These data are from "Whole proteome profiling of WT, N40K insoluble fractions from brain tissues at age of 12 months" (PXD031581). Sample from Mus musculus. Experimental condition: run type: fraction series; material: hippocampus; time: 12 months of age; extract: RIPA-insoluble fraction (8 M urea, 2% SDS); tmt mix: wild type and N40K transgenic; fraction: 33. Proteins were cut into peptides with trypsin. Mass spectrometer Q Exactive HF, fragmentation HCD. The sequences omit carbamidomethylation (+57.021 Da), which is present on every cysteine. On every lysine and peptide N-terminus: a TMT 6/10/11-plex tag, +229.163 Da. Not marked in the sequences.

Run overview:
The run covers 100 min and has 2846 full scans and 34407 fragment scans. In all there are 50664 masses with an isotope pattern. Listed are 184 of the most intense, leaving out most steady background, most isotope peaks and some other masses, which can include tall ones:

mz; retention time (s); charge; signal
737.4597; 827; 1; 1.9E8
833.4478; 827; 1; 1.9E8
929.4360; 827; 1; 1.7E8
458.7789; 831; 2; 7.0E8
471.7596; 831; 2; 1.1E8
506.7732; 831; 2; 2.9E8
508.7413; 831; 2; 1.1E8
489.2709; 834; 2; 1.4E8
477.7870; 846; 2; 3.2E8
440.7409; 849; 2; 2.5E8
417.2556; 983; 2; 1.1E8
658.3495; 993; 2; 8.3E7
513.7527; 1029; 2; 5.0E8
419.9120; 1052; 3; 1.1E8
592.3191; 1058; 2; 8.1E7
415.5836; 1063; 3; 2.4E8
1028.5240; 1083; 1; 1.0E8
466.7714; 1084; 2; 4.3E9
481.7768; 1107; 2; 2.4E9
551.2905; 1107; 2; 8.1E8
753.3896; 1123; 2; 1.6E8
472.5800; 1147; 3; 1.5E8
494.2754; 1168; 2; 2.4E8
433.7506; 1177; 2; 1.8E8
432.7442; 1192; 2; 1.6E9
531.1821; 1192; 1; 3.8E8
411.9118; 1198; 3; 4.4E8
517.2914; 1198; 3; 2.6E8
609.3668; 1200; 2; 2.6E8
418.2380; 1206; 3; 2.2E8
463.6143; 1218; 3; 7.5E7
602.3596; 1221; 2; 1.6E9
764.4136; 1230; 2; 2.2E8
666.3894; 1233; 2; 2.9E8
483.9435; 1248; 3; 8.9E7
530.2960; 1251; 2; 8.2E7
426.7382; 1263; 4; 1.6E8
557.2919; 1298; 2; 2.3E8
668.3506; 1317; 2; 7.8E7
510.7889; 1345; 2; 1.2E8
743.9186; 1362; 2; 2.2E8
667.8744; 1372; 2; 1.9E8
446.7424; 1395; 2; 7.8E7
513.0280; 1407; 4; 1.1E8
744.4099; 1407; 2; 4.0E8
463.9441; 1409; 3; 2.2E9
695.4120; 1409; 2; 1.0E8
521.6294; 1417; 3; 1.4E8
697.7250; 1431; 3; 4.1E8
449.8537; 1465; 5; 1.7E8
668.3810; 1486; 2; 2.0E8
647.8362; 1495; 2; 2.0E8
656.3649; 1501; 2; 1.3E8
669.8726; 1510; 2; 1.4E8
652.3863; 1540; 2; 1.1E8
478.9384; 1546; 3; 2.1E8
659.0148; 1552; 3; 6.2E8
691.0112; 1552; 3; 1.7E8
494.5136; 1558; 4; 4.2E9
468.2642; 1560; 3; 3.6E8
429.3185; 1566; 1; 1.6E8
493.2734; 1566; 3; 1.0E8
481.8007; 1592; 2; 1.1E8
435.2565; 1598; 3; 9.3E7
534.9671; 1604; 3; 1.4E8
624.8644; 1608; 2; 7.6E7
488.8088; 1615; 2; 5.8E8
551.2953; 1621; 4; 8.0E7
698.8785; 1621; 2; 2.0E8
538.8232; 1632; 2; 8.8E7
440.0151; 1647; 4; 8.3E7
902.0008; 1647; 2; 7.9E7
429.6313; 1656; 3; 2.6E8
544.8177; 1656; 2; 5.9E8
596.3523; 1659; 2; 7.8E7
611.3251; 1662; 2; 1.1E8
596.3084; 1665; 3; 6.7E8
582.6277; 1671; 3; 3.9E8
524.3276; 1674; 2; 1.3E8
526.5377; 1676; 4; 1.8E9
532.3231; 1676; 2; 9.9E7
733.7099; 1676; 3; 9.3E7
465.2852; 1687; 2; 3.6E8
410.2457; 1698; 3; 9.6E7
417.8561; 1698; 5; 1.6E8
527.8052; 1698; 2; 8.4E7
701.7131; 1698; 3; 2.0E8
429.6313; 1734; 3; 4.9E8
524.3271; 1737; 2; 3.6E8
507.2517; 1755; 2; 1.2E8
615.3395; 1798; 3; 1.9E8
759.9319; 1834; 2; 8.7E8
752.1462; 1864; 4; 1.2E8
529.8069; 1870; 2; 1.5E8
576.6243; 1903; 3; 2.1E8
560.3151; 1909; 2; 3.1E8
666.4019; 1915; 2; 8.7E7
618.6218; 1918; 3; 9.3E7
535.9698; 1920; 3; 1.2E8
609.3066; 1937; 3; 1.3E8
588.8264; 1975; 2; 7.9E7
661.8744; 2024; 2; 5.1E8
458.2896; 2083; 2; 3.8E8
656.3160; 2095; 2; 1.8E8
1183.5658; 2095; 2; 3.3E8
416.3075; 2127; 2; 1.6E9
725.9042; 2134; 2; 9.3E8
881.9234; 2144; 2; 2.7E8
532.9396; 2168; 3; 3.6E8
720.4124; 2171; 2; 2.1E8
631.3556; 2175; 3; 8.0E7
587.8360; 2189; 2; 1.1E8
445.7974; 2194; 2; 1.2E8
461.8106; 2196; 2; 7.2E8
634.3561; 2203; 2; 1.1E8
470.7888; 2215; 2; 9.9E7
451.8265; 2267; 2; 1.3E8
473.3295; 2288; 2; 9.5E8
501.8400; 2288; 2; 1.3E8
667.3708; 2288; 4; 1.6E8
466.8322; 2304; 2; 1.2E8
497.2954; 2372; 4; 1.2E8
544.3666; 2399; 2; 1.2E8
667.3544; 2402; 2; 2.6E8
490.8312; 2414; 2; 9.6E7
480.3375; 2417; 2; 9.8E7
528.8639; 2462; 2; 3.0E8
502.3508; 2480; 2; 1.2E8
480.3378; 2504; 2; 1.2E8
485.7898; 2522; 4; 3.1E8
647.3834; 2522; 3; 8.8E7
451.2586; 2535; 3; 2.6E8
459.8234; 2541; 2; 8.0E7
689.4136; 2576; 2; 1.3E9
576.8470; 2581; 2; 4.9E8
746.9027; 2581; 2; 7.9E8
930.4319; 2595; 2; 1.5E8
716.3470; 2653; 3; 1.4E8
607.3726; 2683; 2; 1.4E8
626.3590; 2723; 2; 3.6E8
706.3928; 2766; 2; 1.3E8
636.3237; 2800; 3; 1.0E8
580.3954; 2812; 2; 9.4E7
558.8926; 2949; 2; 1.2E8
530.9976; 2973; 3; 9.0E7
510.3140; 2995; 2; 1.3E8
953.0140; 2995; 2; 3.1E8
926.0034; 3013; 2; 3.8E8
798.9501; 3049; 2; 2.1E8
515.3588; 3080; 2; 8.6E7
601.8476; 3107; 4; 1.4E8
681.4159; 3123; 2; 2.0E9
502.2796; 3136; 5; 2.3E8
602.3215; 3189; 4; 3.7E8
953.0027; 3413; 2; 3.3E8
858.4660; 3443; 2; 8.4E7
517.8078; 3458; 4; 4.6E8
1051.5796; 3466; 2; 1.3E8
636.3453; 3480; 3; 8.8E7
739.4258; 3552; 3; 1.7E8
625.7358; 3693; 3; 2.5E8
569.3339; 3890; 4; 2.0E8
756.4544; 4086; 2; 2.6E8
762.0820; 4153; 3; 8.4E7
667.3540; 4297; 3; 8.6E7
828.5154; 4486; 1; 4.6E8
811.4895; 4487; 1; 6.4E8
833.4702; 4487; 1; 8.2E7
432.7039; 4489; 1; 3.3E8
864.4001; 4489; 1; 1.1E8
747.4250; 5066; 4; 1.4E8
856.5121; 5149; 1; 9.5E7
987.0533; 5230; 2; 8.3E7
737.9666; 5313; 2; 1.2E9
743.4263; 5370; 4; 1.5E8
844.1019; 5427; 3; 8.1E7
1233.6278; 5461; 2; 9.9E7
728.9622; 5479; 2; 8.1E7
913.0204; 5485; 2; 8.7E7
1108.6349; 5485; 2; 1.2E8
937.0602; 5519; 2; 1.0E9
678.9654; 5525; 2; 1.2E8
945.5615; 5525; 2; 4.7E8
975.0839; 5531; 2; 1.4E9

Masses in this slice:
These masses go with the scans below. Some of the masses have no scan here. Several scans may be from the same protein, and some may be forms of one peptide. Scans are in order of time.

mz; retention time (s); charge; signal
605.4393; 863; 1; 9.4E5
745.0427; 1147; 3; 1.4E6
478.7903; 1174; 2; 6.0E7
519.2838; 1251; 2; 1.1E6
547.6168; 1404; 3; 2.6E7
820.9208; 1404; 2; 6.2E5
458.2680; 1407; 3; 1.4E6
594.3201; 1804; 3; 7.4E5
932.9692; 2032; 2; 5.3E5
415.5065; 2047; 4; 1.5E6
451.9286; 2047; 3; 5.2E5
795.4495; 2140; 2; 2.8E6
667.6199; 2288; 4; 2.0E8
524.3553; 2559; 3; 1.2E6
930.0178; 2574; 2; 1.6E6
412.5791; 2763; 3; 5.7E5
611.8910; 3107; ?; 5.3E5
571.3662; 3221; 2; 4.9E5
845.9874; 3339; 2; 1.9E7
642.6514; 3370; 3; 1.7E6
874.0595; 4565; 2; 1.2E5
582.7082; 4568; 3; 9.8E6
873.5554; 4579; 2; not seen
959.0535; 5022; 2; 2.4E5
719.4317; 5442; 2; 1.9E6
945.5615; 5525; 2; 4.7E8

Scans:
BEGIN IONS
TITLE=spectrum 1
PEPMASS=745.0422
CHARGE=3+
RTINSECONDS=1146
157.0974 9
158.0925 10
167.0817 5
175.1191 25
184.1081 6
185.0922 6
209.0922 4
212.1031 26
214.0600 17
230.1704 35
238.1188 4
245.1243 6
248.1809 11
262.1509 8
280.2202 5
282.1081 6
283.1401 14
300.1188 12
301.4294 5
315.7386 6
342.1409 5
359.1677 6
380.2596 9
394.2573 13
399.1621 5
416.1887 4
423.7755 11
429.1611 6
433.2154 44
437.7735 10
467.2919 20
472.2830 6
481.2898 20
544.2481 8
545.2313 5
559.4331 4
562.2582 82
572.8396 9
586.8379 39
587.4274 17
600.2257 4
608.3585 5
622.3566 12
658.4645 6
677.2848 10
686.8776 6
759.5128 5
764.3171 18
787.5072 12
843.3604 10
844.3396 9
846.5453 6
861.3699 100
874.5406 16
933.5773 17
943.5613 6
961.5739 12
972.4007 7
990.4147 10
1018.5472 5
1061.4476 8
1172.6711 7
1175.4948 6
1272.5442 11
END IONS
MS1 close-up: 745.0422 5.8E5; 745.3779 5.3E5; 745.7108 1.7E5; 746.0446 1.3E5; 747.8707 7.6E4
Peaks accounted for:
* 175.1191 = y1
* 262.1509 = y2
* 433.2154 = y4
* 562.2582 = y5
* 677.2848 = y6
* 764.3171 = y7
* 861.3699 = y8
* 990.4147 = y9
* 1061.4476 = y10
* 1175.4948 = y11
* 1272.5442 = y12
* 587.4274 = b1
* 658.4645 = b2
* 787.5072 = b3
* 394.2573 = b3++
* 874.5406 = b4
* 437.7735 = b4++
* 961.5739 = b5
* 481.2898 = b5++
* 1172.6711 = b7
* 586.8379 = b7++
* 622.3566 = b8++
* 686.8776 = b9++
* 158.0925 = y1-NH3
* 245.1243 = y2-NH3
* 359.1677 = y3-NH3
* 416.1887 = y4-NH3
* 544.2481 = y5-H2O
* 545.2313 = y5-NH3
* 843.3604 = y8-H2O
* 844.3396 = y8-NH3
* 972.4007 = y9-H2O
* 943.5613 = b5-H2O
* 472.2830 = b5-H2O++
* 559.4331 = a1
* 759.5128 = a3
* 846.5453 = a4
* 933.5773 = a5
* 157.0974 = internal SP-CO
* 167.0817 = internal SP-H2O
* 184.1081 = internal PN-CO
* 185.0922 = internal SP
* 212.1031 = internal PN
* 282.1081 = internal PSD-H2O
* 283.1401 = internal PNA
* 300.1188 = internal PSD
* 429.1611 = internal EPSD
* 600.2257 = internal PSDEGN
* 230.1704 = intact tag
Rank 1: KAESSPNAEPSDEGNSR
Match confidence: 0.99
Protein: SPARC-like protein 1 (Sparcl1, P70663)

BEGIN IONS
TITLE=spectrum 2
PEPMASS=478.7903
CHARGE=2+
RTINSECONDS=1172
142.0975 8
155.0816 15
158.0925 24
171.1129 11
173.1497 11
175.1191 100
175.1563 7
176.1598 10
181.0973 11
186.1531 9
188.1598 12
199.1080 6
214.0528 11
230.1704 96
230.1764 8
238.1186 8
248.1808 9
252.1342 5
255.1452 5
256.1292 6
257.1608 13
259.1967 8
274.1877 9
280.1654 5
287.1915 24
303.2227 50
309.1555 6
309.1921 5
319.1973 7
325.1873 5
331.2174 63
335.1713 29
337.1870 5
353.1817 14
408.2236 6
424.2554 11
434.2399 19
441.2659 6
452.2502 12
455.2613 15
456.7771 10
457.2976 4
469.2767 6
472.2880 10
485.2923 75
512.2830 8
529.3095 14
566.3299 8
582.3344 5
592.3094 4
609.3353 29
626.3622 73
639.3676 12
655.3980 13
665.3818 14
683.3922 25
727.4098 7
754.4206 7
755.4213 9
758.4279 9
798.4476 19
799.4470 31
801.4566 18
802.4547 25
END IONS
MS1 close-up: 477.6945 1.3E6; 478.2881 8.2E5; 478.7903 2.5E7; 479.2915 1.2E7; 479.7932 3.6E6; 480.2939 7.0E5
Peaks accounted for:
* 175.1191 = y1
* 274.1877 = y2
* 472.2880 = y4
* 529.3095 = y5
* 626.3622 = y6
* 331.2174 = b1
* 485.2923 = b3
* 683.3922 = b5
* 158.0925 = y1-NH3
* 257.1608 = y2-NH3
* 455.2613 = y4-NH3
* 512.2830 = y5-NH3
* 609.3353 = y6-NH3
* 665.3818 = b5-H2O
* 303.2227 = a1
* 457.2976 = a3
* 655.3980 = a5
* 155.0816 = internal PG
* 171.1129 = internal PT-CO
* 181.0973 = internal PT-H2O
* 199.1080 = internal PT
* 238.1186 = internal GPT-H2O
* 252.1342 = internal PGP
* 256.1292 = internal GPT
* 353.1817 = internal PGPT
* 452.2502 = internal PGPTV
* 230.1704 = intact tag
Rank 1: TPGPTVR
Match confidence: 0.99
Protein: Calpain-5 (Capn5, O08688) (or a close relative)

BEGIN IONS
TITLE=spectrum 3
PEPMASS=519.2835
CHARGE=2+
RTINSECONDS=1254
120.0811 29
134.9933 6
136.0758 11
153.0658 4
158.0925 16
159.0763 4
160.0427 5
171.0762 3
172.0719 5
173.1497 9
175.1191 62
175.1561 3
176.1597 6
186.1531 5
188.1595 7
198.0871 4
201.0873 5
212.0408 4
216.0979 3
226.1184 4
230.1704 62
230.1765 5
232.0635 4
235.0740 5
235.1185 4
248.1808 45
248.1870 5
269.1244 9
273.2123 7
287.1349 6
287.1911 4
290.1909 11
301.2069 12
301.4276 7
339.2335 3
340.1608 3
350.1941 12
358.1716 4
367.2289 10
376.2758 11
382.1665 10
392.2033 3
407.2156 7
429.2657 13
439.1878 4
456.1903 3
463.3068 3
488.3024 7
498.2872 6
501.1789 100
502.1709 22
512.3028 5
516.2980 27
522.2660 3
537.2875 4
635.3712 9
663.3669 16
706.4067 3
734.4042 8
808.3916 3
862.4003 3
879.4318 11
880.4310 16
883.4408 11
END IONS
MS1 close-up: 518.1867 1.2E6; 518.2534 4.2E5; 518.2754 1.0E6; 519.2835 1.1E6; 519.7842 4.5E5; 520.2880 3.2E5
Peaks accounted for:
* 175.1191 = y1
* 522.2660 = y4
* 301.2069 = b1
* 429.2657 = b2
* 516.2980 = b3
* 663.3669 = b4
* 734.4042 = b5
* 158.0925 = y1-NH3
* 287.1349 = y2-NH3
* 358.1716 = y3-NH3
* 498.2872 = b3-H2O
* 273.2123 = a1
* 488.3024 = a3
* 635.3712 = a4
* 706.4067 = a5
* 120.0811 = F immonium
* 230.1704 = intact tag
Rank 1: AQSFAER
Match confidence: 0.99
Protein: Phosphoribosyl pyrophosphate synthase-associated protein 2 (Prpsap2, Q8R574)

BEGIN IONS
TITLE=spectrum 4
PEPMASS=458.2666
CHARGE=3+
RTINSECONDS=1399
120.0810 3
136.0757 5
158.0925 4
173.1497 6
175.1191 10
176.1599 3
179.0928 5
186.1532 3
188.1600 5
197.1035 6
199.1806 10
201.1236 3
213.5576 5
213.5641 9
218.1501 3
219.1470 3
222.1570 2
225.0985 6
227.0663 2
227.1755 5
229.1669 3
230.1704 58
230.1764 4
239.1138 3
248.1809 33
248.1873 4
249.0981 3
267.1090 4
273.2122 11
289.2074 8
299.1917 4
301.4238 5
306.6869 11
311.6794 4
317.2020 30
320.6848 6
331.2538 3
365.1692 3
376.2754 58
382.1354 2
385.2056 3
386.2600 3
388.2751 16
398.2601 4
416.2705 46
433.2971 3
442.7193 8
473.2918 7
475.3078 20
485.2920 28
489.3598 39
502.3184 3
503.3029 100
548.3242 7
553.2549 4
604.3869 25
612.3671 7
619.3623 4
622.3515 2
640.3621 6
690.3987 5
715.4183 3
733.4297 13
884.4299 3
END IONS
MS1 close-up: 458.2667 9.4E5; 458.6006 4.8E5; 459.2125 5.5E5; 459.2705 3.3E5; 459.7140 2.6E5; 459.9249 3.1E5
Peaks accounted for:
* 376.2754 = y1
* 489.3598 = y2
* 604.3869 = y3
* 733.4297 = y4
* 317.2020 = b1
* 416.2705 = b2
* 503.3029 = b3
* 640.3621 = b4
* 320.6848 = b4++
* 385.2056 = b5++
* 884.4299 = b6
* 442.7193 = b6++
* 715.4183 = y4-H2O
* 398.2601 = b2-H2O
* 485.2920 = b3-H2O
* 622.3515 = b4-H2O
* 311.6794 = b4-H2O++
* 289.2074 = a1
* 388.2751 = a2
* 475.3078 = a3
* 612.3671 = a4
* 197.1035 = internal SH-CO
* 225.0985 = internal SH
* 239.1138 = internal HE-CO
* 249.0981 = internal HE-H2O
* 267.1090 = internal HE
* 382.1354 = internal HED
* 230.1704 = intact tag
Rank 1: SVSHEDIK
Match confidence: 0.99
Protein: Tyrosine-protein phosphatase non-receptor type 23 (Ptpn23, Q6PB44)

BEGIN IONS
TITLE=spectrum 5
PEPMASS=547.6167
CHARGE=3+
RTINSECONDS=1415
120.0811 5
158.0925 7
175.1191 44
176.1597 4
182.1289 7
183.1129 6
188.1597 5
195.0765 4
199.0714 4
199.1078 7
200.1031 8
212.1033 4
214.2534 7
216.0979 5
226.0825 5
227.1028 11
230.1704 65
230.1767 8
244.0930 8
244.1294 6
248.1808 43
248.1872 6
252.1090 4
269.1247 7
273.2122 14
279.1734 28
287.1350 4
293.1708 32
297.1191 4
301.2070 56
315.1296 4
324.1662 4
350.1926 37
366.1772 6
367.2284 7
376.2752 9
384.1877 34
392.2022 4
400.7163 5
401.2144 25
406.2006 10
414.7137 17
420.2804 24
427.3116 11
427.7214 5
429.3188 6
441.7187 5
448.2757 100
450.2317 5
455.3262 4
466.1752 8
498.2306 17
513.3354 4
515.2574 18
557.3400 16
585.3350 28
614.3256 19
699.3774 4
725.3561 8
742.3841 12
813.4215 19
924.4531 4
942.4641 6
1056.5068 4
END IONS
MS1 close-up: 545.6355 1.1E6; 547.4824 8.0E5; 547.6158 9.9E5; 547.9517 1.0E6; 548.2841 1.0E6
Peaks accounted for:
* 175.1191 = y1
* 401.2144 = y3
* 515.2574 = y4
* 614.3256 = y5
* 742.3841 = y6
* 813.4215 = y7
* 942.4641 = y8
* 1056.5068 = y9
* 301.2070 = b1
* 448.2757 = b2
* 585.3350 = b3
* 293.1708 = b3++
* 699.3774 = b4
* 350.1926 = b4++
* 414.7137 = b5++
* 450.2317 = b6++
* 158.0925 = y1-NH3
* 287.1350 = y2-NH3
* 384.1877 = y3-NH3
* 498.2306 = y4-NH3
* 725.3561 = y6-NH3
* 924.4531 = y8-H2O
* 406.2006 = b5-NH3++
* 441.7187 = b6-NH3++
* 273.2122 = a1
* 420.2804 = a2
* 557.3400 = a3
* 199.1078 = internal PE-CO
* 200.1031 = internal AQ
* 212.1033 = internal NP
* 216.0979 = internal NE-CO
* 226.0825 = internal NE-H2O
* 227.1028 = internal PE
* 244.0930 = internal NE
* 252.1090 = internal HN
* 297.1191 = internal NEA-H2O
* 315.1296 = internal NEA
* 120.0811 = F immonium
* 230.1704 = intact tag
Rank 1: AFHNEAQVNPER
Match confidence: 0.99
Protein: T-complex protein 1 subunit alpha (Tcp1, P11983)

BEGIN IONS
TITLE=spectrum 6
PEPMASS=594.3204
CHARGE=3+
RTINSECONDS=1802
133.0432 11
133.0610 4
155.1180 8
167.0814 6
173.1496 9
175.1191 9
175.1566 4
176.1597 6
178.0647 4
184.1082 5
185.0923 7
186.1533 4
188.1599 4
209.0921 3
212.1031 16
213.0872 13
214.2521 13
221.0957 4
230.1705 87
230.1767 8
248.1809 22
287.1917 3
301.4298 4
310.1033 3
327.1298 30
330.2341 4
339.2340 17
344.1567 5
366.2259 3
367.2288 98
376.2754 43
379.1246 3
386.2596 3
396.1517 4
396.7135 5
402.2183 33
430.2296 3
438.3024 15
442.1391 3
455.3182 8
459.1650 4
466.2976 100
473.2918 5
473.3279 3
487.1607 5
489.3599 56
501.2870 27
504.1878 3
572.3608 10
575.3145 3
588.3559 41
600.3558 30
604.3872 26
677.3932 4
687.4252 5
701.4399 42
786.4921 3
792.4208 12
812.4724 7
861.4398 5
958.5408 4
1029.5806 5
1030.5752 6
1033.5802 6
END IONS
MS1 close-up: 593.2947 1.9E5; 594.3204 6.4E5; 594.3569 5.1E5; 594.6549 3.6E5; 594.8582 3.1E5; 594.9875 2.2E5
Peaks accounted for:
* 376.2754 = y1
* 489.3599 = y2
* 604.3872 = y3
* 701.4399 = y4
* 367.2288 = b1
* 466.2976 = b2
* 677.3932 = b4
* 792.4208 = b5
* 396.7135 = b5++
* 812.4724 = y5-NH3
* 339.2340 = a1
* 438.3024 = a2
* 184.1082 = internal PN-CO
* 185.0923 = internal PD-CO
* 212.1031 = internal PN
* 213.0872 = internal PD
* 327.1298 = internal PND
* 487.1607 = internal PNDC
* 133.0432 = C(cam) immonium
* 230.1705 = intact tag
Rank 1: HVPNDCQPDLK
Match confidence: 0.99
Protein: Beta-chimaerin (Chn2, Q80XD1)

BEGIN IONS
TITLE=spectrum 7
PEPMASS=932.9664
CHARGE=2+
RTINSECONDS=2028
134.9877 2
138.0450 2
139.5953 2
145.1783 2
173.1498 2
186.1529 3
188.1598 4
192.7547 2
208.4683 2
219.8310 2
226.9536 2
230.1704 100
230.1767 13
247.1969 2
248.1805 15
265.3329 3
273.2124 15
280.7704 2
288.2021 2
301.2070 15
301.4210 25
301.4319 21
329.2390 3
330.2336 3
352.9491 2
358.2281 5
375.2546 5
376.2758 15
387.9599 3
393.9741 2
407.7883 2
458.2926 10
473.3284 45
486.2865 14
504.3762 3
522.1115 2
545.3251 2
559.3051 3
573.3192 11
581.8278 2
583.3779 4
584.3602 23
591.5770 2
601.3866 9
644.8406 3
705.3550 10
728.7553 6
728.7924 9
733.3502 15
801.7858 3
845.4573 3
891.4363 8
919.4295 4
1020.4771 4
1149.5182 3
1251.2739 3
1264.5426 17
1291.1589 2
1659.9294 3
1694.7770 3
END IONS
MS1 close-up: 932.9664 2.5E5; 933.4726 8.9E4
Peaks accounted for:
* 376.2758 = y1
* 473.3284 = y2
* 601.3866 = y3
* 845.4573 = y5
* 301.2070 = b1
* 358.2281 = b2
* 486.2865 = b3
* 573.3192 = b4
* 733.3502 = b5
* 919.4295 = b6
* 1020.4771 = b7
* 1149.5182 = b8
* 1264.5426 = b9
* 583.3779 = y3-H2O
* 584.3602 = y3-NH3
* 273.2124 = a1
* 330.2336 = a2
* 458.2926 = a3
* 545.3251 = a4
* 705.3550 = a5
* 891.4363 = a6
* 230.1704 = intact tag
Rank 1: AGQSCWTEDQPK
Match confidence: 0.99
Protein: Coiled-coil domain containing 187 (Ccdc187, A0A2I3BPI0)

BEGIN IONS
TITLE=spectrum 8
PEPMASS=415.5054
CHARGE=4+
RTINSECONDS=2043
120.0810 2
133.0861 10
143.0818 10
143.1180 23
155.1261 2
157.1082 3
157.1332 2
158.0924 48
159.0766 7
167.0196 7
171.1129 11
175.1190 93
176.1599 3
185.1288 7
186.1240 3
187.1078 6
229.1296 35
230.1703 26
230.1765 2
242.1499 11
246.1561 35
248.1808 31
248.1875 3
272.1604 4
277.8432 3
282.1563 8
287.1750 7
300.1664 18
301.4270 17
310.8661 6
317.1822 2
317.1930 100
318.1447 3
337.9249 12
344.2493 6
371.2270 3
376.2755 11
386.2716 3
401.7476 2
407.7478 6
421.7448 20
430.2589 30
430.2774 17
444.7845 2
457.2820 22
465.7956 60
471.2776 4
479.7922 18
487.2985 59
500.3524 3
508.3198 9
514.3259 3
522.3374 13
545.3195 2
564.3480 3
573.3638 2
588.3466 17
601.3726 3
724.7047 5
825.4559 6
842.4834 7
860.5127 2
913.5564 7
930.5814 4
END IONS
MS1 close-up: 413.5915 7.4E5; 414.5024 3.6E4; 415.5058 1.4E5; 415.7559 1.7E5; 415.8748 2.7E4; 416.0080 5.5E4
Peaks accounted for:
* 175.1190 = y1
* 246.1561 = y2
* 317.1930 = y3
* 430.2774 = y4
* 487.2985 = y5
* 588.3466 = y6
* 386.2716 = b1
* 401.7476 = b4++
* 430.2589 = b5++
* 287.1750 = b5+++
* 479.7922 = b6++
* 157.1082 = y1-H2O
* 158.0924 = y1-NH3
* 229.1296 = y2-NH3
* 300.1664 = y3-NH3
* 842.4834 = b5-NH3
* 421.7448 = b5-NH3++
* 471.2776 = b6-NH3++
* 143.0818 = internal AA
* 143.1180 = internal GL-CO
* 157.1332 = internal LA-CO
* 159.0766 = internal TG
* 171.1129 = internal GL
* 185.1288 = internal LA
* 242.1499 = internal GLA
* 272.1604 = internal ITG
* 318.1447 = internal PYG
* 371.2270 = internal GVIT
* 230.1703 = intact tag
Rank 1: RRPYGVITGLAAR
Match confidence: 0.99
Protein: UAP56-interacting factor (Fyttd1, Q91Z49)

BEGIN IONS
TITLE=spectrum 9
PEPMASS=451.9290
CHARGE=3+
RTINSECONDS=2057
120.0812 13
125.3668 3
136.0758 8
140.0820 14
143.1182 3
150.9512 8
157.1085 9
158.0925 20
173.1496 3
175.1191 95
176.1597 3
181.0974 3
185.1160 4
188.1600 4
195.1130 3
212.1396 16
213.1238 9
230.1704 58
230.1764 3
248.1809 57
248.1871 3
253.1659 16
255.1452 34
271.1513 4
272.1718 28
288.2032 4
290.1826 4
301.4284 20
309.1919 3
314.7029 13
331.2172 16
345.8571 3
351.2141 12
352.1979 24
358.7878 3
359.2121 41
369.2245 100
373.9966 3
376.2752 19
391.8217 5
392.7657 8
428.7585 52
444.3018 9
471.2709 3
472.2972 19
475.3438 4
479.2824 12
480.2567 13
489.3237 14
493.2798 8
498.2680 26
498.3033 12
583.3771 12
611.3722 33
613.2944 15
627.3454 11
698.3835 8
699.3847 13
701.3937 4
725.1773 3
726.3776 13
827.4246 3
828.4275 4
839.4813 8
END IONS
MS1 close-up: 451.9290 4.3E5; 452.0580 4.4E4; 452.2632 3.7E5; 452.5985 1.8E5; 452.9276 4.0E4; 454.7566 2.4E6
Peaks accounted for:
* 175.1191 = y1
* 272.1718 = y2
* 369.2245 = y3
* 185.1160 = y3++
* 498.2680 = y4
* 613.2944 = y5
* 726.3776 = y6
* 359.2121 = b1
* 472.2972 = b2
* 314.7029 = b3++
* 428.7585 = b5++
* 493.2798 = b6++
* 157.1085 = y1-H2O
* 158.0925 = y1-NH3
* 255.1452 = y2-NH3
* 351.2141 = y3-H2O
* 352.1979 = y3-NH3
* 480.2567 = y4-H2O
* 611.3722 = b3-NH3
* 839.4813 = b5-NH3
* 331.2172 = a1
* 444.3018 = a2
* 195.1130 = internal PP
* 498.3033 = internal LRLD
* 230.1704 = intact tag
Rank 1: ELRLDEPPR
Match confidence: 0.99
Protein: Calpain-5 (Capn5, O08688)

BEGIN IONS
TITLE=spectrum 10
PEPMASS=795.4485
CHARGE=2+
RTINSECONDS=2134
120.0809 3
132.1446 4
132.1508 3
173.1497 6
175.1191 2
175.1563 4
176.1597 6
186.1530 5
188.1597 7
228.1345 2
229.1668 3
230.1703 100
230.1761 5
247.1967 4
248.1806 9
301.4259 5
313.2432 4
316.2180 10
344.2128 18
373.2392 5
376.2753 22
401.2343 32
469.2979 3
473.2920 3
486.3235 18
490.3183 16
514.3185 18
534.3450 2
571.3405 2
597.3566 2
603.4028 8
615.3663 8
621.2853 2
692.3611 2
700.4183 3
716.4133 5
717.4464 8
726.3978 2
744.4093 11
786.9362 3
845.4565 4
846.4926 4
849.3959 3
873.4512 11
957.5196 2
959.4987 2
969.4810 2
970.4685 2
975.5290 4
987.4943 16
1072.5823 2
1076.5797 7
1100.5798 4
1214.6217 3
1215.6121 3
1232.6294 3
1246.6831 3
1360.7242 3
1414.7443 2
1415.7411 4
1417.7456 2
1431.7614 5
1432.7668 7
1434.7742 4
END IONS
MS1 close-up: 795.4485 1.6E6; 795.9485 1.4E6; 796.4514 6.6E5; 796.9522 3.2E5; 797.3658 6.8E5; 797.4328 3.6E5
Peaks accounted for:
* 376.2753 = y1
* 490.3183 = y2
* 603.4028 = y3
* 717.4464 = y4
* 846.4926 = y5
* 975.5290 = y6
* 1076.5797 = y7
* 1246.6831 = y9
* 344.2128 = b1
* 401.2343 = b2
* 514.3185 = b3
* 615.3663 = b4
* 744.4093 = b5
* 873.4512 = b6
* 987.4943 = b7
* 1100.5798 = b8
* 1214.6217 = b9
* 473.2920 = y2-NH3
* 700.4183 = y4-NH3
* 957.5196 = y6-H2O
* 597.3566 = b4-H2O
* 726.3978 = b5-H2O
* 969.4810 = b7-H2O
* 970.4685 = b7-NH3
* 316.2180 = a1
* 373.2392 = a2
* 486.3235 = a3
* 716.4133 = a5
* 845.4565 = a6
* 959.4987 = a7
* 1072.5823 = a8
* 786.9362 = prec-NH3++
* 228.1345 = internal NL
* 230.1703 = intact tag
Rank 1: NGITEENLNK
Match confidence: 0.99
Protein: Syntaxin-binding protein 1 (Stxbp1, O08599)

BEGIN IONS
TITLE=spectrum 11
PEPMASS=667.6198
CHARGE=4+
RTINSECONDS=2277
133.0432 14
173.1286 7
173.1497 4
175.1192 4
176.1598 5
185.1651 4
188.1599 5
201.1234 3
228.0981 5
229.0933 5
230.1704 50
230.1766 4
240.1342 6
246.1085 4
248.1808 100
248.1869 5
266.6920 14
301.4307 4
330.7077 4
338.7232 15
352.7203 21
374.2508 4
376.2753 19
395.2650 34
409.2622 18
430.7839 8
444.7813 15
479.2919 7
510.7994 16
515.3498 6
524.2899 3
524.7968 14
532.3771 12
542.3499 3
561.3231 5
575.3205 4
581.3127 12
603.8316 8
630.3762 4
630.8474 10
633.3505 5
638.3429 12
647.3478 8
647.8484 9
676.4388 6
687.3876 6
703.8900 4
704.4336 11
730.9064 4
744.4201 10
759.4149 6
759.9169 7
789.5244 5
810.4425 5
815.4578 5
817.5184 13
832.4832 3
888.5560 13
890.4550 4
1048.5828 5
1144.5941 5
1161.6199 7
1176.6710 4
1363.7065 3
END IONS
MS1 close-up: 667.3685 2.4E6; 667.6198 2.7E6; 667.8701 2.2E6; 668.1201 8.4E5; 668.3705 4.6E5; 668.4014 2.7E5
Peaks accounted for: none
Rank 1: unknown

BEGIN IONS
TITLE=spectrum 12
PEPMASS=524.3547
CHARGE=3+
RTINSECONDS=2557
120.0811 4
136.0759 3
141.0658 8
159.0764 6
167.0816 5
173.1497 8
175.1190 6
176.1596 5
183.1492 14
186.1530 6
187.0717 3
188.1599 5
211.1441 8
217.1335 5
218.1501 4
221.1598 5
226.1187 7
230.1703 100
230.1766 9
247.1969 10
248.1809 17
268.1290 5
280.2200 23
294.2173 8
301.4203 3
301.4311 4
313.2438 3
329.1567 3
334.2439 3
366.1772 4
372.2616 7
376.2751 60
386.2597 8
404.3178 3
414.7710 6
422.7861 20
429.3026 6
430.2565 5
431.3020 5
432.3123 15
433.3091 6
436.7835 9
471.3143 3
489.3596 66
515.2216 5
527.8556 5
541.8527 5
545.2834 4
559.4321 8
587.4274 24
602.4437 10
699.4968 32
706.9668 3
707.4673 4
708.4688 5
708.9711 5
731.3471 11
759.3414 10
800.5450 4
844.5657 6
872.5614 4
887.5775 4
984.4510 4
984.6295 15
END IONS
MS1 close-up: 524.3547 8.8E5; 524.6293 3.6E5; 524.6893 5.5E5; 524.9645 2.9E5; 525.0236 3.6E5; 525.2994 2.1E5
Peaks accounted for:
* 376.2751 = y1
* 489.3596 = y2
* 602.4437 = y3
* 699.4968 = y4
* 800.5450 = y5
* 887.5775 = y6
* 984.6295 = y7
* 587.4274 = b1
* 294.2173 = b1++
* 386.2597 = b3++
* 872.5614 = b4
* 436.7835 = b4++
* 541.8527 = b6++
* 559.4321 = a1
* 844.5657 = a4
* 230.1703 = intact tag
Rank 1: KPSTPILK
Match confidence: 0.99
Protein: Microtubule organization protein AKNA (Akna, Q80VW7)

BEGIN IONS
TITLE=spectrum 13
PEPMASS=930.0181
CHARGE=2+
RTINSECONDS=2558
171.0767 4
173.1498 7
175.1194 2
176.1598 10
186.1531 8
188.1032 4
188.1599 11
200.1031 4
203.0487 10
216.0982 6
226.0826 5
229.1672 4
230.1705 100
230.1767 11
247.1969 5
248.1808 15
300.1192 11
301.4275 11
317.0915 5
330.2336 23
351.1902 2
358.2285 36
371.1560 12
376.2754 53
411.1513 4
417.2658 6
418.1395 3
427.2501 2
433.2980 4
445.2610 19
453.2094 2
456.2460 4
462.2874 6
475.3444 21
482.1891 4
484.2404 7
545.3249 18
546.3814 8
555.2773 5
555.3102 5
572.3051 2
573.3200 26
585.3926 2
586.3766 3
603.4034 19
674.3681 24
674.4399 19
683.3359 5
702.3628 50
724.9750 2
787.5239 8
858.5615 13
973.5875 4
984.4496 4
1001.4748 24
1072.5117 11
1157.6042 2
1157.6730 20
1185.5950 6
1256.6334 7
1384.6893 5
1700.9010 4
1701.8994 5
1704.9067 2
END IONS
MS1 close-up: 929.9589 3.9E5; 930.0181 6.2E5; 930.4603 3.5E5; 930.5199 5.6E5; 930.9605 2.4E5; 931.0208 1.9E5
Peaks accounted for:
* 376.2754 = y1
* 475.3444 = y2
* 603.4034 = y3
* 674.4399 = y4
* 787.5239 = y5
* 858.5615 = y6
* 973.5875 = y7
* 1157.6730 = y9
* 358.2285 = b1
* 445.2610 = b2
* 573.3200 = b3
* 702.3628 = b4
* 1001.4748 = b7
* 1072.5117 = b8
* 1185.5950 = b9
* 1256.6334 = b10
* 1384.6893 = b11
* 585.3926 = y3-H2O
* 586.3766 = y3-NH3
* 427.2501 = b2-H2O
* 555.3102 = b3-H2O
* 984.4496 = b7-NH3
* 330.2336 = a1
* 417.2658 = a2
* 545.3249 = a3
* 674.3681 = a4
* 1157.6042 = a9
* 188.1032 = internal SQ-CO
* 200.1031 = internal AQ
* 216.0982 = internal SQ
* 300.1192 = internal PSD
* 371.1560 = internal PSDA
* 484.2404 = internal PSDAL
* 555.2773 = internal PSDALA
* 230.1705 = intact tag
Rank 1: QSQEPSDALAQVK
Match confidence: 0.99
Protein: Brefeldin A-inhibited guanine nucleotide-exchange protein 3 (Arfgef3, Q3UGY8)

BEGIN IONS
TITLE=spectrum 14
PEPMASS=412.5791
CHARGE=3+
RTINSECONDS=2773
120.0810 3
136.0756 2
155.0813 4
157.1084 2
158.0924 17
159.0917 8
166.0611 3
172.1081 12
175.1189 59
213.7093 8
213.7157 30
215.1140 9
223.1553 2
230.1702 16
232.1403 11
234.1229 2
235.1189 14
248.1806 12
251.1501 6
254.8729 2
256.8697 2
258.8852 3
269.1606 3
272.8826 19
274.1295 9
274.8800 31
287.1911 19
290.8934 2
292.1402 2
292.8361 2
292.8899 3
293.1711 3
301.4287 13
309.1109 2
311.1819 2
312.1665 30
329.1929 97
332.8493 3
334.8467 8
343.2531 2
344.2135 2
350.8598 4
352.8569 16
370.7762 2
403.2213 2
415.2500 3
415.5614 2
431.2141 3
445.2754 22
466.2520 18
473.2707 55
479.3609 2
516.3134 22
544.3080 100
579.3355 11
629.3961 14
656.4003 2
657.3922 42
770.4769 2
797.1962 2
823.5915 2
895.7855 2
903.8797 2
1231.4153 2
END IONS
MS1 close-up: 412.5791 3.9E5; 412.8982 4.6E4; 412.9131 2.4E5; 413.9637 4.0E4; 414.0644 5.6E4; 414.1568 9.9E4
Peaks accounted for:
* 175.1189 = y1
* 232.1403 = y2
* 329.1929 = y3
* 466.2520 = y4
* 579.3355 = y5
* 287.1911 = b1
* 473.2707 = b2
* 544.3080 = b3
* 657.3922 = b4
* 770.4769 = b5
* 157.1084 = y1-H2O
* 158.0924 = y1-NH3
* 215.1140 = y2-NH3
* 311.1819 = y3-H2O
* 312.1665 = y3-NH3
* 445.2754 = a2
* 516.3134 = a3
* 629.3961 = a4
* 155.0813 = internal PG
* 223.1553 = internal LH-CO
* 235.1189 = internal HP
* 251.1501 = internal LH
* 292.1402 = internal HPG
* 159.0917 = W immonium
* 230.1702 = intact tag
Rank 1: GWALLHPGR
Match confidence: 0.99
Protein: Procollagen-lysine,2-oxoglutarate 5-dioxygenase 1 (Plod1, Q9R0E2) (or a close relative)

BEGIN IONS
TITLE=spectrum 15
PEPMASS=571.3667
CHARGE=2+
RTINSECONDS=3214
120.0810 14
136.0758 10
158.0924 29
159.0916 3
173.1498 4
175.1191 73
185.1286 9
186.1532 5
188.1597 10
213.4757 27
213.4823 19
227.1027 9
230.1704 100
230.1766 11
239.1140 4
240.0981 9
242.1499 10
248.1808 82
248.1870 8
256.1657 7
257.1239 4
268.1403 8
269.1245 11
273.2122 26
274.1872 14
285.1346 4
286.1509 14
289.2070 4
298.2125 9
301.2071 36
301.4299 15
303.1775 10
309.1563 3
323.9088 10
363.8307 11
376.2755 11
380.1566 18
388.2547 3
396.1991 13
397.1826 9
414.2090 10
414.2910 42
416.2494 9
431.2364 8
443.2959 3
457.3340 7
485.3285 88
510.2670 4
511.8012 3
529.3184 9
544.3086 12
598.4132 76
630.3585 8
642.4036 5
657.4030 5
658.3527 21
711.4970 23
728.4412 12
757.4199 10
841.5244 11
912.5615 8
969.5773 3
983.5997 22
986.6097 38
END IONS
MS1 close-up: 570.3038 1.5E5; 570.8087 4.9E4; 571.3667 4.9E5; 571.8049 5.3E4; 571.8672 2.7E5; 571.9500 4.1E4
Peaks accounted for:
* 175.1191 = y1
* 303.1775 = y2
* 431.2364 = y3
* 657.4030 = y5
* 728.4412 = y6
* 841.5244 = y7
* 301.2071 = b1
* 414.2910 = b2
* 485.3285 = b3
* 598.4132 = b4
* 711.4970 = b5
* 158.0924 = y1-NH3
* 286.1509 = y2-NH3
* 414.2090 = y3-NH3
* 273.2122 = a1
* 457.3340 = a3
* 185.1286 = internal LA
* 242.1499 = internal LQ
* 257.1239 = internal QQ
* 298.2125 = internal LAL
* 230.1704 = intact tag
Rank 1: ALALLQQR
Match confidence: 0.99
Protein: Coiled-coil domain containing 187 (Ccdc187, A0A2I3BPI0)

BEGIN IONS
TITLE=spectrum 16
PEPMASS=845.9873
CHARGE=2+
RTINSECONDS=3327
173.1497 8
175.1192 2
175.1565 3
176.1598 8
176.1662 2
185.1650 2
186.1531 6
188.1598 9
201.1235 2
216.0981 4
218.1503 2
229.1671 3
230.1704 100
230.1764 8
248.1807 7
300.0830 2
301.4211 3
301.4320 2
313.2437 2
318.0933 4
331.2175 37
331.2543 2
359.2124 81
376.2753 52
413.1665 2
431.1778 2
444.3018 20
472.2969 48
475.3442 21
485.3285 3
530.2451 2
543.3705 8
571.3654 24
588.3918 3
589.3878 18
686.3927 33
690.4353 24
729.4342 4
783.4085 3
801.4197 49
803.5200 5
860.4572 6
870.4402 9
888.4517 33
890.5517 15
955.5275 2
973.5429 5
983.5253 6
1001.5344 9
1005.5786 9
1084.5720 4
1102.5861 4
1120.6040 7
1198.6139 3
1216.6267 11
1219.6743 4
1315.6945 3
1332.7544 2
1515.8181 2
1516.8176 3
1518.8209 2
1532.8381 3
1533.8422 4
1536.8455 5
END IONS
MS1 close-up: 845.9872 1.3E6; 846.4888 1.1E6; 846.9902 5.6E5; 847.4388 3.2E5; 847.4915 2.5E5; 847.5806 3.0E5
Peaks accounted for:
* 376.2753 = y1
* 475.3442 = y2
* 589.3878 = y3
* 690.4353 = y4
* 803.5200 = y5
* 890.5517 = y6
* 1005.5786 = y7
* 1120.6040 = y8
* 1219.6743 = y9
* 1332.7544 = y10
* 359.2124 = b1
* 472.2969 = b2
* 571.3654 = b3
* 686.3927 = b4
* 801.4197 = b5
* 888.4517 = b6
* 1001.5344 = b7
* 1102.5861 = b8
* 1216.6267 = b9
* 1315.6945 = b10
* 783.4085 = b5-H2O
* 870.4402 = b6-H2O
* 983.5253 = b7-H2O
* 1084.5720 = b8-H2O
* 1198.6139 = b9-H2O
* 331.2175 = a1
* 444.3018 = a2
* 543.3705 = a3
* 860.4572 = a6
* 973.5429 = a7
* 201.1235 = internal SI
* 216.0981 = internal TN
* 300.0830 = internal DDS-H2O
* 318.0933 = internal DDS
* 431.1778 = internal DDSI
* 230.1704 = intact tag
Rank 1: ELVDDSITNVK
Match confidence: 0.99
Protein: Protein-L-isoaspartate O-methyltransferase (Pcmt1, E0CYV0)

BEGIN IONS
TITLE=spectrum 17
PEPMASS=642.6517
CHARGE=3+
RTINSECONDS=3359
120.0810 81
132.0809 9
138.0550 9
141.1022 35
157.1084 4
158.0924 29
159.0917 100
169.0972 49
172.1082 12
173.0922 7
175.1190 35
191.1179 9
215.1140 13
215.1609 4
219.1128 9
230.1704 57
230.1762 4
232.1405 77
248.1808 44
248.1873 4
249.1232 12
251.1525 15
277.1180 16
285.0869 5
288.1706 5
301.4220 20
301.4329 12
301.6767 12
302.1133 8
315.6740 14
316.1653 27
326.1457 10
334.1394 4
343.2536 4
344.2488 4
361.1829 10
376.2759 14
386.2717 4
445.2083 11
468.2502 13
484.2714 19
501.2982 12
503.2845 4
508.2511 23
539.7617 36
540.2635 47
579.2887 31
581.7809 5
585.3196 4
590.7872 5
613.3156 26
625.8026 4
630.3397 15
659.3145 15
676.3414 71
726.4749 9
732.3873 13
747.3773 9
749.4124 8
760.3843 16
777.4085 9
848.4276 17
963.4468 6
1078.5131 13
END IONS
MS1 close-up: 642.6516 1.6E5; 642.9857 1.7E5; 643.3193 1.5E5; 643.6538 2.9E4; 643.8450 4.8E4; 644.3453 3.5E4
Peaks accounted for:
* 175.1190 = y1
* 232.1405 = y2
* 361.1829 = y3
* 508.2511 = y4
* 579.2887 = y5
* 676.3414 = y6
* 747.3773 = y7
* 848.4276 = y8
* 963.4468 = y9
* 386.2717 = b1
* 501.2982 = b2
* 251.1525 = b2++
* 630.3397 = b3
* 315.6740 = b3++
* 777.4085 = b4
* 1078.5131 = b6
* 539.7617 = b6++
* 625.8026 = b8++
* 157.1084 = y1-H2O
* 158.0924 = y1-NH3
* 215.1140 = y2-NH3
* 659.3145 = y6-NH3
* 484.2714 = b2-NH3
* 613.3156 = b3-NH3
* 760.3843 = b4-NH3
* 749.4124 = a4
* 141.1022 = internal AP-CO
* 169.0972 = internal AP
* 173.0922 = internal TA
* 191.1179 = internal AF-CO
* 219.1128 = internal AF
* 249.1232 = internal EF-CO
* 277.1180 = internal EF
* 302.1133 = internal WD
* 316.1653 = internal PAF
* 334.1394 = internal FEG
* 445.2083 = internal PAFE
* 120.0810 = F immonium
* 159.0917 = W immonium
* 230.1704 = intact tag
* 540.2635 = b6++ 13C
Rank 1: RDEFWDTAPAFEGR
Match confidence: 0.99
Protein: Ubiquitin domain-containing protein 1 (Ubtd1, Q91WB7) (or a close relative)

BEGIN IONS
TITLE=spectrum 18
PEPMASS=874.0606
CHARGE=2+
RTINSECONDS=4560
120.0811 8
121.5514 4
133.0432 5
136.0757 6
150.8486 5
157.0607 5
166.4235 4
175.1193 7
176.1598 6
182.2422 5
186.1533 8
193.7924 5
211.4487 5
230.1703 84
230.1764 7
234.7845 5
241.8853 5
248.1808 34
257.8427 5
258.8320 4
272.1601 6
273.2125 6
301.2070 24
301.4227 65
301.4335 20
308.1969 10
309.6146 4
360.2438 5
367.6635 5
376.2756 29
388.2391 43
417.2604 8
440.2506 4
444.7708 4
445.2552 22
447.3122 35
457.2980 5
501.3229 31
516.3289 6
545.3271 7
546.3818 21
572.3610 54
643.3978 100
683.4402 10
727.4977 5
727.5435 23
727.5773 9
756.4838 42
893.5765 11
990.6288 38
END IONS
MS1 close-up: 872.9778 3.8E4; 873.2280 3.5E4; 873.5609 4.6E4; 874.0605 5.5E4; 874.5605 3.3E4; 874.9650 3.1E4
Peaks accounted for:
* 376.2756 = y1
* 447.3122 = y2
* 546.3818 = y3
* 683.4402 = y4
* 893.5765 = y6
* 990.6288 = y7
* 301.2070 = b1
* 388.2391 = b2
* 501.3229 = b3
* 572.3610 = b4
* 643.3978 = b5
* 756.4838 = b6
* 273.2125 = a1
* 360.2438 = a2
* 272.1601 = internal SLA
* 308.1969 = internal LPP
* 445.2552 = internal PPLH
* 230.1703 = intact tag
Rank 1: ASLAALPPLHVAK isolated at M+1
Match confidence: 0.99
Protein: Dynactin subunit 1 (Dctn1, O08788)

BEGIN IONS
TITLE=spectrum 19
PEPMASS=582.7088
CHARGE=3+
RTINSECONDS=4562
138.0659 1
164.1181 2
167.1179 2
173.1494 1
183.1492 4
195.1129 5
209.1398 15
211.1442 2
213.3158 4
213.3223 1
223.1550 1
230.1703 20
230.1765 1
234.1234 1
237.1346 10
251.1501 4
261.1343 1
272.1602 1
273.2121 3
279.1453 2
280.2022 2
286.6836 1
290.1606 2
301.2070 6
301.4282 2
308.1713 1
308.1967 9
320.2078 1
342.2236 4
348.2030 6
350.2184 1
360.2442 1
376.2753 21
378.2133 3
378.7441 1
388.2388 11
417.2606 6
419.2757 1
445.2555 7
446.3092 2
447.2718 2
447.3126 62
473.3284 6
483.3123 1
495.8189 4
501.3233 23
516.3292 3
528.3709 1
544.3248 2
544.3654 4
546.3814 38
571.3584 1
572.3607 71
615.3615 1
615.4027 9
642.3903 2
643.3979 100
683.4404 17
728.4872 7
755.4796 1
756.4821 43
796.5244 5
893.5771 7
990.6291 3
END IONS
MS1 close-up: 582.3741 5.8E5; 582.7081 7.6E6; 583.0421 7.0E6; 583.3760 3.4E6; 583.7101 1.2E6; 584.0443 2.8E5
Peaks accounted for:
* 376.2753 = y1
* 447.3126 = y2
* 546.3814 = y3
* 683.4404 = y4
* 342.2236 = y4++
* 796.5244 = y5
* 893.5771 = y6
* 990.6291 = y7
* 495.8189 = y7++
* 301.2070 = b1
* 388.2388 = b2
* 501.3233 = b3
* 572.3607 = b4
* 643.3979 = b5
* 756.4821 = b6
* 528.3709 = y3-H2O
* 483.3123 = b3-H2O
* 273.2121 = a1
* 360.2442 = a2
* 473.3284 = a3
* 544.3654 = a4
* 615.4027 = a5
* 728.4872 = a6
* 167.1179 = internal PP-CO
* 183.1492 = internal LP-CO
* 195.1129 = internal PP
* 209.1398 = internal HV-CO
* 211.1442 = internal LP
* 223.1550 = internal LH-CO
* 237.1346 = internal HV
* 251.1501 = internal LH
* 272.1602 = internal SLA
* 308.1713 = internal HVA
* 308.1967 = internal LPP
* 348.2030 = internal PLH
* 350.2184 = internal LHV
* 445.2555 = internal PPLH
* 447.2718 = internal PLHV
* 544.3248 = internal PPLHV
* 615.3615 = internal PPLHVA
* 230.1703 = intact tag
Rank 1: ASLAALPPLHVAK
Match confidence: 0.99
Protein: Dynactin subunit 1 (Dctn1, O08788)

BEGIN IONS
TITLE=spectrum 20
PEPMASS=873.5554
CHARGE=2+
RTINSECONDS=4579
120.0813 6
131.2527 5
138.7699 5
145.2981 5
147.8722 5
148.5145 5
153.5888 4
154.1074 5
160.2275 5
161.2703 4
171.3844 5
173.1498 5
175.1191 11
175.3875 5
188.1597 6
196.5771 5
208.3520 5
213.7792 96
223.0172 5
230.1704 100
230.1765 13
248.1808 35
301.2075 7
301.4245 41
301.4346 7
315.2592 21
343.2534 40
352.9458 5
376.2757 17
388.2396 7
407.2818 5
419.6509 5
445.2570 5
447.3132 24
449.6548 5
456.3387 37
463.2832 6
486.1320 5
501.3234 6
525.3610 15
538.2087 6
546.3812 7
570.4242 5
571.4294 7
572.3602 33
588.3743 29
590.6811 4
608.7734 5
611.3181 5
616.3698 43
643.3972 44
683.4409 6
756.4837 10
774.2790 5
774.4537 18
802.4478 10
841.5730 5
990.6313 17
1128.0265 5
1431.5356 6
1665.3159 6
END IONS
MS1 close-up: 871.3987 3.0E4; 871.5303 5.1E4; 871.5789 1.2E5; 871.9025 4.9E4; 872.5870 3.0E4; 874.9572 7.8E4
Same neutral mass as scan 19, in a different charge state and at about the same time. Shared peaks include that scan's b4, b5, b6, y1, y2, y3, y4 and y7.
Peaks accounted for:
* 376.2757 = y1
* 447.3132 = y2
* 546.3812 = y3
* 683.4409 = y4
* 990.6313 = y7
* 301.2075 = b1
* 388.2396 = b2
* 501.3234 = b3
* 572.3602 = b4
* 643.3972 = b5
* 756.4837 = b6
* 445.2570 = internal PPLH
* 230.1704 = intact tag
Rank 1: ASLAALPPLHVAK
Match confidence: 0.99
Protein: Dynactin subunit 1 (Dctn1, O08788)

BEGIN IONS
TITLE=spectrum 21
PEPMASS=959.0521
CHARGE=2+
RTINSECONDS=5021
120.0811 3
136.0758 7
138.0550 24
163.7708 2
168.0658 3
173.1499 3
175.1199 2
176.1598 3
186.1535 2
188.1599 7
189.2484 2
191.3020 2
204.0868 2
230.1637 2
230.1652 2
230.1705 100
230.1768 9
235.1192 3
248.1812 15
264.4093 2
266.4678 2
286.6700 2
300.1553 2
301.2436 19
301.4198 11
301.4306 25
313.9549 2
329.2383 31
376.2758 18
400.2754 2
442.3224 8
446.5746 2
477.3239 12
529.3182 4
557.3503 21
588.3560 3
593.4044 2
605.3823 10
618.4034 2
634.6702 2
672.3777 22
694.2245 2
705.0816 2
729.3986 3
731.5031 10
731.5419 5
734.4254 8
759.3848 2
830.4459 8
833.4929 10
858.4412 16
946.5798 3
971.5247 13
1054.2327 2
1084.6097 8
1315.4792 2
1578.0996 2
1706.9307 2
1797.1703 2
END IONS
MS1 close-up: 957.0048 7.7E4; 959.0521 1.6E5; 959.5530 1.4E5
Peaks accounted for:
* 376.2758 = y1
* 477.3239 = y2
* 605.3823 = y3
* 734.4254 = y4
* 833.4929 = y5
* 946.5798 = y6
* 329.2383 = b1
* 442.3224 = b2
* 557.3503 = b3
* 672.3777 = b4
* 729.3986 = b5
* 858.4412 = b6
* 971.5247 = b7
* 1084.6097 = b8
* 588.3560 = y3-NH3
* 301.2436 = a1
* 830.4459 = a6
* 300.1553 = internal GEL
* 230.1705 = intact tag
Rank 1: VLDDGELLVQ[+0.9840]QTK
Match confidence: 0.98
Protein: Vesicle-fusing ATPase (Nsf, P46460)

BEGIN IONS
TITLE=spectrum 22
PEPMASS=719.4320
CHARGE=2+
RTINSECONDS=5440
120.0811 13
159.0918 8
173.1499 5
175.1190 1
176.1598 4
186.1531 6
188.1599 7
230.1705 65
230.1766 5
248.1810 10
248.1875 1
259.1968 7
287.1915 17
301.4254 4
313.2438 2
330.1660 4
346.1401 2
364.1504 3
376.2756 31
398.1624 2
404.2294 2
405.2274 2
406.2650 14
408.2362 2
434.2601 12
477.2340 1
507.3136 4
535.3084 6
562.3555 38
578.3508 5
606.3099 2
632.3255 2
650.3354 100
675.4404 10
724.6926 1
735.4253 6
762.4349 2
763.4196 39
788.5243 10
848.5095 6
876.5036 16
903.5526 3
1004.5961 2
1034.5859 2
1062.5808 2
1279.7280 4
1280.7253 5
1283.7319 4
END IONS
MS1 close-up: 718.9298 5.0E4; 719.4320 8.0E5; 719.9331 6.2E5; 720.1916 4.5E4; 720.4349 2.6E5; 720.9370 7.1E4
Peaks accounted for:
* 376.2756 = y1
* 562.3555 = y2
* 675.4404 = y3
* 788.5243 = y4
* 903.5526 = y5
* 1004.5961 = y6
* 287.1915 = b1
* 434.2601 = b2
* 535.3084 = b3
* 650.3354 = b4
* 763.4196 = b5
* 876.5036 = b6
* 1062.5808 = b7
* 632.3255 = b4-H2O
* 259.1968 = a1
* 406.2650 = a2
* 507.3136 = a3
* 735.4253 = a5
* 848.5095 = a6
* 1034.5859 = a7
* 330.1660 = internal TDL
* 346.1401 = internal FTD-H2O
* 364.1504 = internal FTD
* 477.2340 = internal FTDL
* 120.0811 = F immonium
* 159.0918 = W immonium
* 230.1705 = intact tag
Rank 1: GFTDLIWK
Match confidence: 0.99
Protein: Brefeldin A-inhibited guanine nucleotide-exchange protein 3 (Arfgef3, Q3UGY8)

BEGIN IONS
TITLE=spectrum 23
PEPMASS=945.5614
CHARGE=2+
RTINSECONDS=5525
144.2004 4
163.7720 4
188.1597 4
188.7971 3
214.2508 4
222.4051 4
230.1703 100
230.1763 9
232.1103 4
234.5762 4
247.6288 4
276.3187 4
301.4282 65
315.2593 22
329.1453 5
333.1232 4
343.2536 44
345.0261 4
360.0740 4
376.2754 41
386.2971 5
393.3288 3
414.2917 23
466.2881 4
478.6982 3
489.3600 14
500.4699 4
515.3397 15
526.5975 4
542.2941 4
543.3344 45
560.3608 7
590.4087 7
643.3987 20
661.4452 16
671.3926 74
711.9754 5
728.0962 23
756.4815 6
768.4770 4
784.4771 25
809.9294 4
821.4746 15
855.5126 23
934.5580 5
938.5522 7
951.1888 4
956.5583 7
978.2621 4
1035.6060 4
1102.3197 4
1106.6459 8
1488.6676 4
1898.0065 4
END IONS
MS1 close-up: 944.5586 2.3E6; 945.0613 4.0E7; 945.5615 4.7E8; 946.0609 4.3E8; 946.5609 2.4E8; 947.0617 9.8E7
Peaks accounted for:
* 376.2754 = y1
* 489.3600 = y2
* 590.4087 = y3
* 661.4452 = y4
* 821.4746 = y5
* 934.5580 = y6
* 1035.6060 = y7
* 1106.6459 = y8
* 343.2536 = b1
* 414.2917 = b2
* 543.3344 = b3
* 671.3926 = b4
* 784.4771 = b5
* 855.5126 = b6
* 956.5583 = b7
* 938.5522 = b7-H2O
* 315.2593 = a1
* 386.2971 = a2
* 515.3397 = a3
* 643.3987 = a4
* 756.4815 = a5
* 329.1453 = internal AEQ
* 333.1232 = internal CAT
* 230.1703 = intact tag
Rank 1: LAEQIATLCATLK
Match confidence: 0.99
Protein: Syntaxin-binding protein 1 (Stxbp1, O08599)

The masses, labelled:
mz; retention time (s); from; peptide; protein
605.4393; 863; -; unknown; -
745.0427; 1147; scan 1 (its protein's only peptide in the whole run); KAESSPNAEPSDEGNSR; Sparcl1 (rests on one peptide)
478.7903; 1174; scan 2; TPGPTVR; Capn5 (or a close relative)
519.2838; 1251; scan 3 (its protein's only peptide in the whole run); AQSFAER; Prpsap2 (rests on one peptide)
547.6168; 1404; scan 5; AFHNEAQVNPER; Tcp1
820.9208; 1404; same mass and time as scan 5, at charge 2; AFHNEAQVNPER; Tcp1
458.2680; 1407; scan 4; SVSHEDIK; Ptpn23
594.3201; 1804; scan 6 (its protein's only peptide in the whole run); HVPNDCQPDLK; Chn2 (rests on one peptide)
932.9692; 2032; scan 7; AGQSCWTEDQPK; Ccdc187
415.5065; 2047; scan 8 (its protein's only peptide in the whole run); RRPYGVITGLAAR; Fyttd1 (rests on one peptide)
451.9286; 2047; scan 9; ELRLDEPPR; Capn5
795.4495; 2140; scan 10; NGITEENLNK; Stxbp1
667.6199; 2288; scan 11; unknown; -
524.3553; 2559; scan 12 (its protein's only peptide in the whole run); KPSTPILK; Akna (rests on one peptide)
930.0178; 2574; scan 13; QSQEPSDALAQVK; Arfgef3
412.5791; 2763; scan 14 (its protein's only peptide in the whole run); GWALLHPGR; Plod1 (or a close relative) (rests on one peptide)
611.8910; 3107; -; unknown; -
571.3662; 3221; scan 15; ALALLQQR; Ccdc187
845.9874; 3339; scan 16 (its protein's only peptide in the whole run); ELVDDSITNVK; Pcmt1 (rests on one peptide)
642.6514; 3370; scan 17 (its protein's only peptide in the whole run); RDEFWDTAPAFEGR; Ubtd1 (or a close relative) (rests on one peptide)
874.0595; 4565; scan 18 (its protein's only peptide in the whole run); ASLAALPPLHVAK isolated at M+1; Dctn1 (rests on one peptide)
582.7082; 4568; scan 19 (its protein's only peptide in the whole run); ASLAALPPLHVAK; Dctn1 (rests on one peptide)
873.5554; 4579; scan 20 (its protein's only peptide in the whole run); ASLAALPPLHVAK; Dctn1 (rests on one peptide)
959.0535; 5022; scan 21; VLDDGELLVQ[+0.9840]QTK; Nsf
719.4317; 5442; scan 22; GFTDLIWK; Arfgef3
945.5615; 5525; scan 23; LAEQIATLCATLK; Stxbp1

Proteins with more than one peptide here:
- Scans 2 and 9: 2 peptides of Calpain-5 (Capn5, O08688). These scans cover residues 44-50 and 497-505 of its 640 residues. 1 of the peptides could also come from a close relative.
- Scans 7 and 15: 2 peptides of Coiled-coil domain containing 187 (Ccdc187, A0A2I3BPI0). These scans cover residues 1012-1019 and 2126-2137 of its 2202 residues.
- Scans 10 and 23: 2 peptides of Syntaxin-binding protein 1 (Stxbp1, O08599). These scans cover residues 172-184 and 416-425 of its 594 residues.
- Scans 13 and 22: 2 peptides of Brefeldin A-inhibited guanine nucleotide-exchange protein 3 (Arfgef3, Q3UGY8). These scans cover residues 251-258 and 951-963 of its 2170 residues.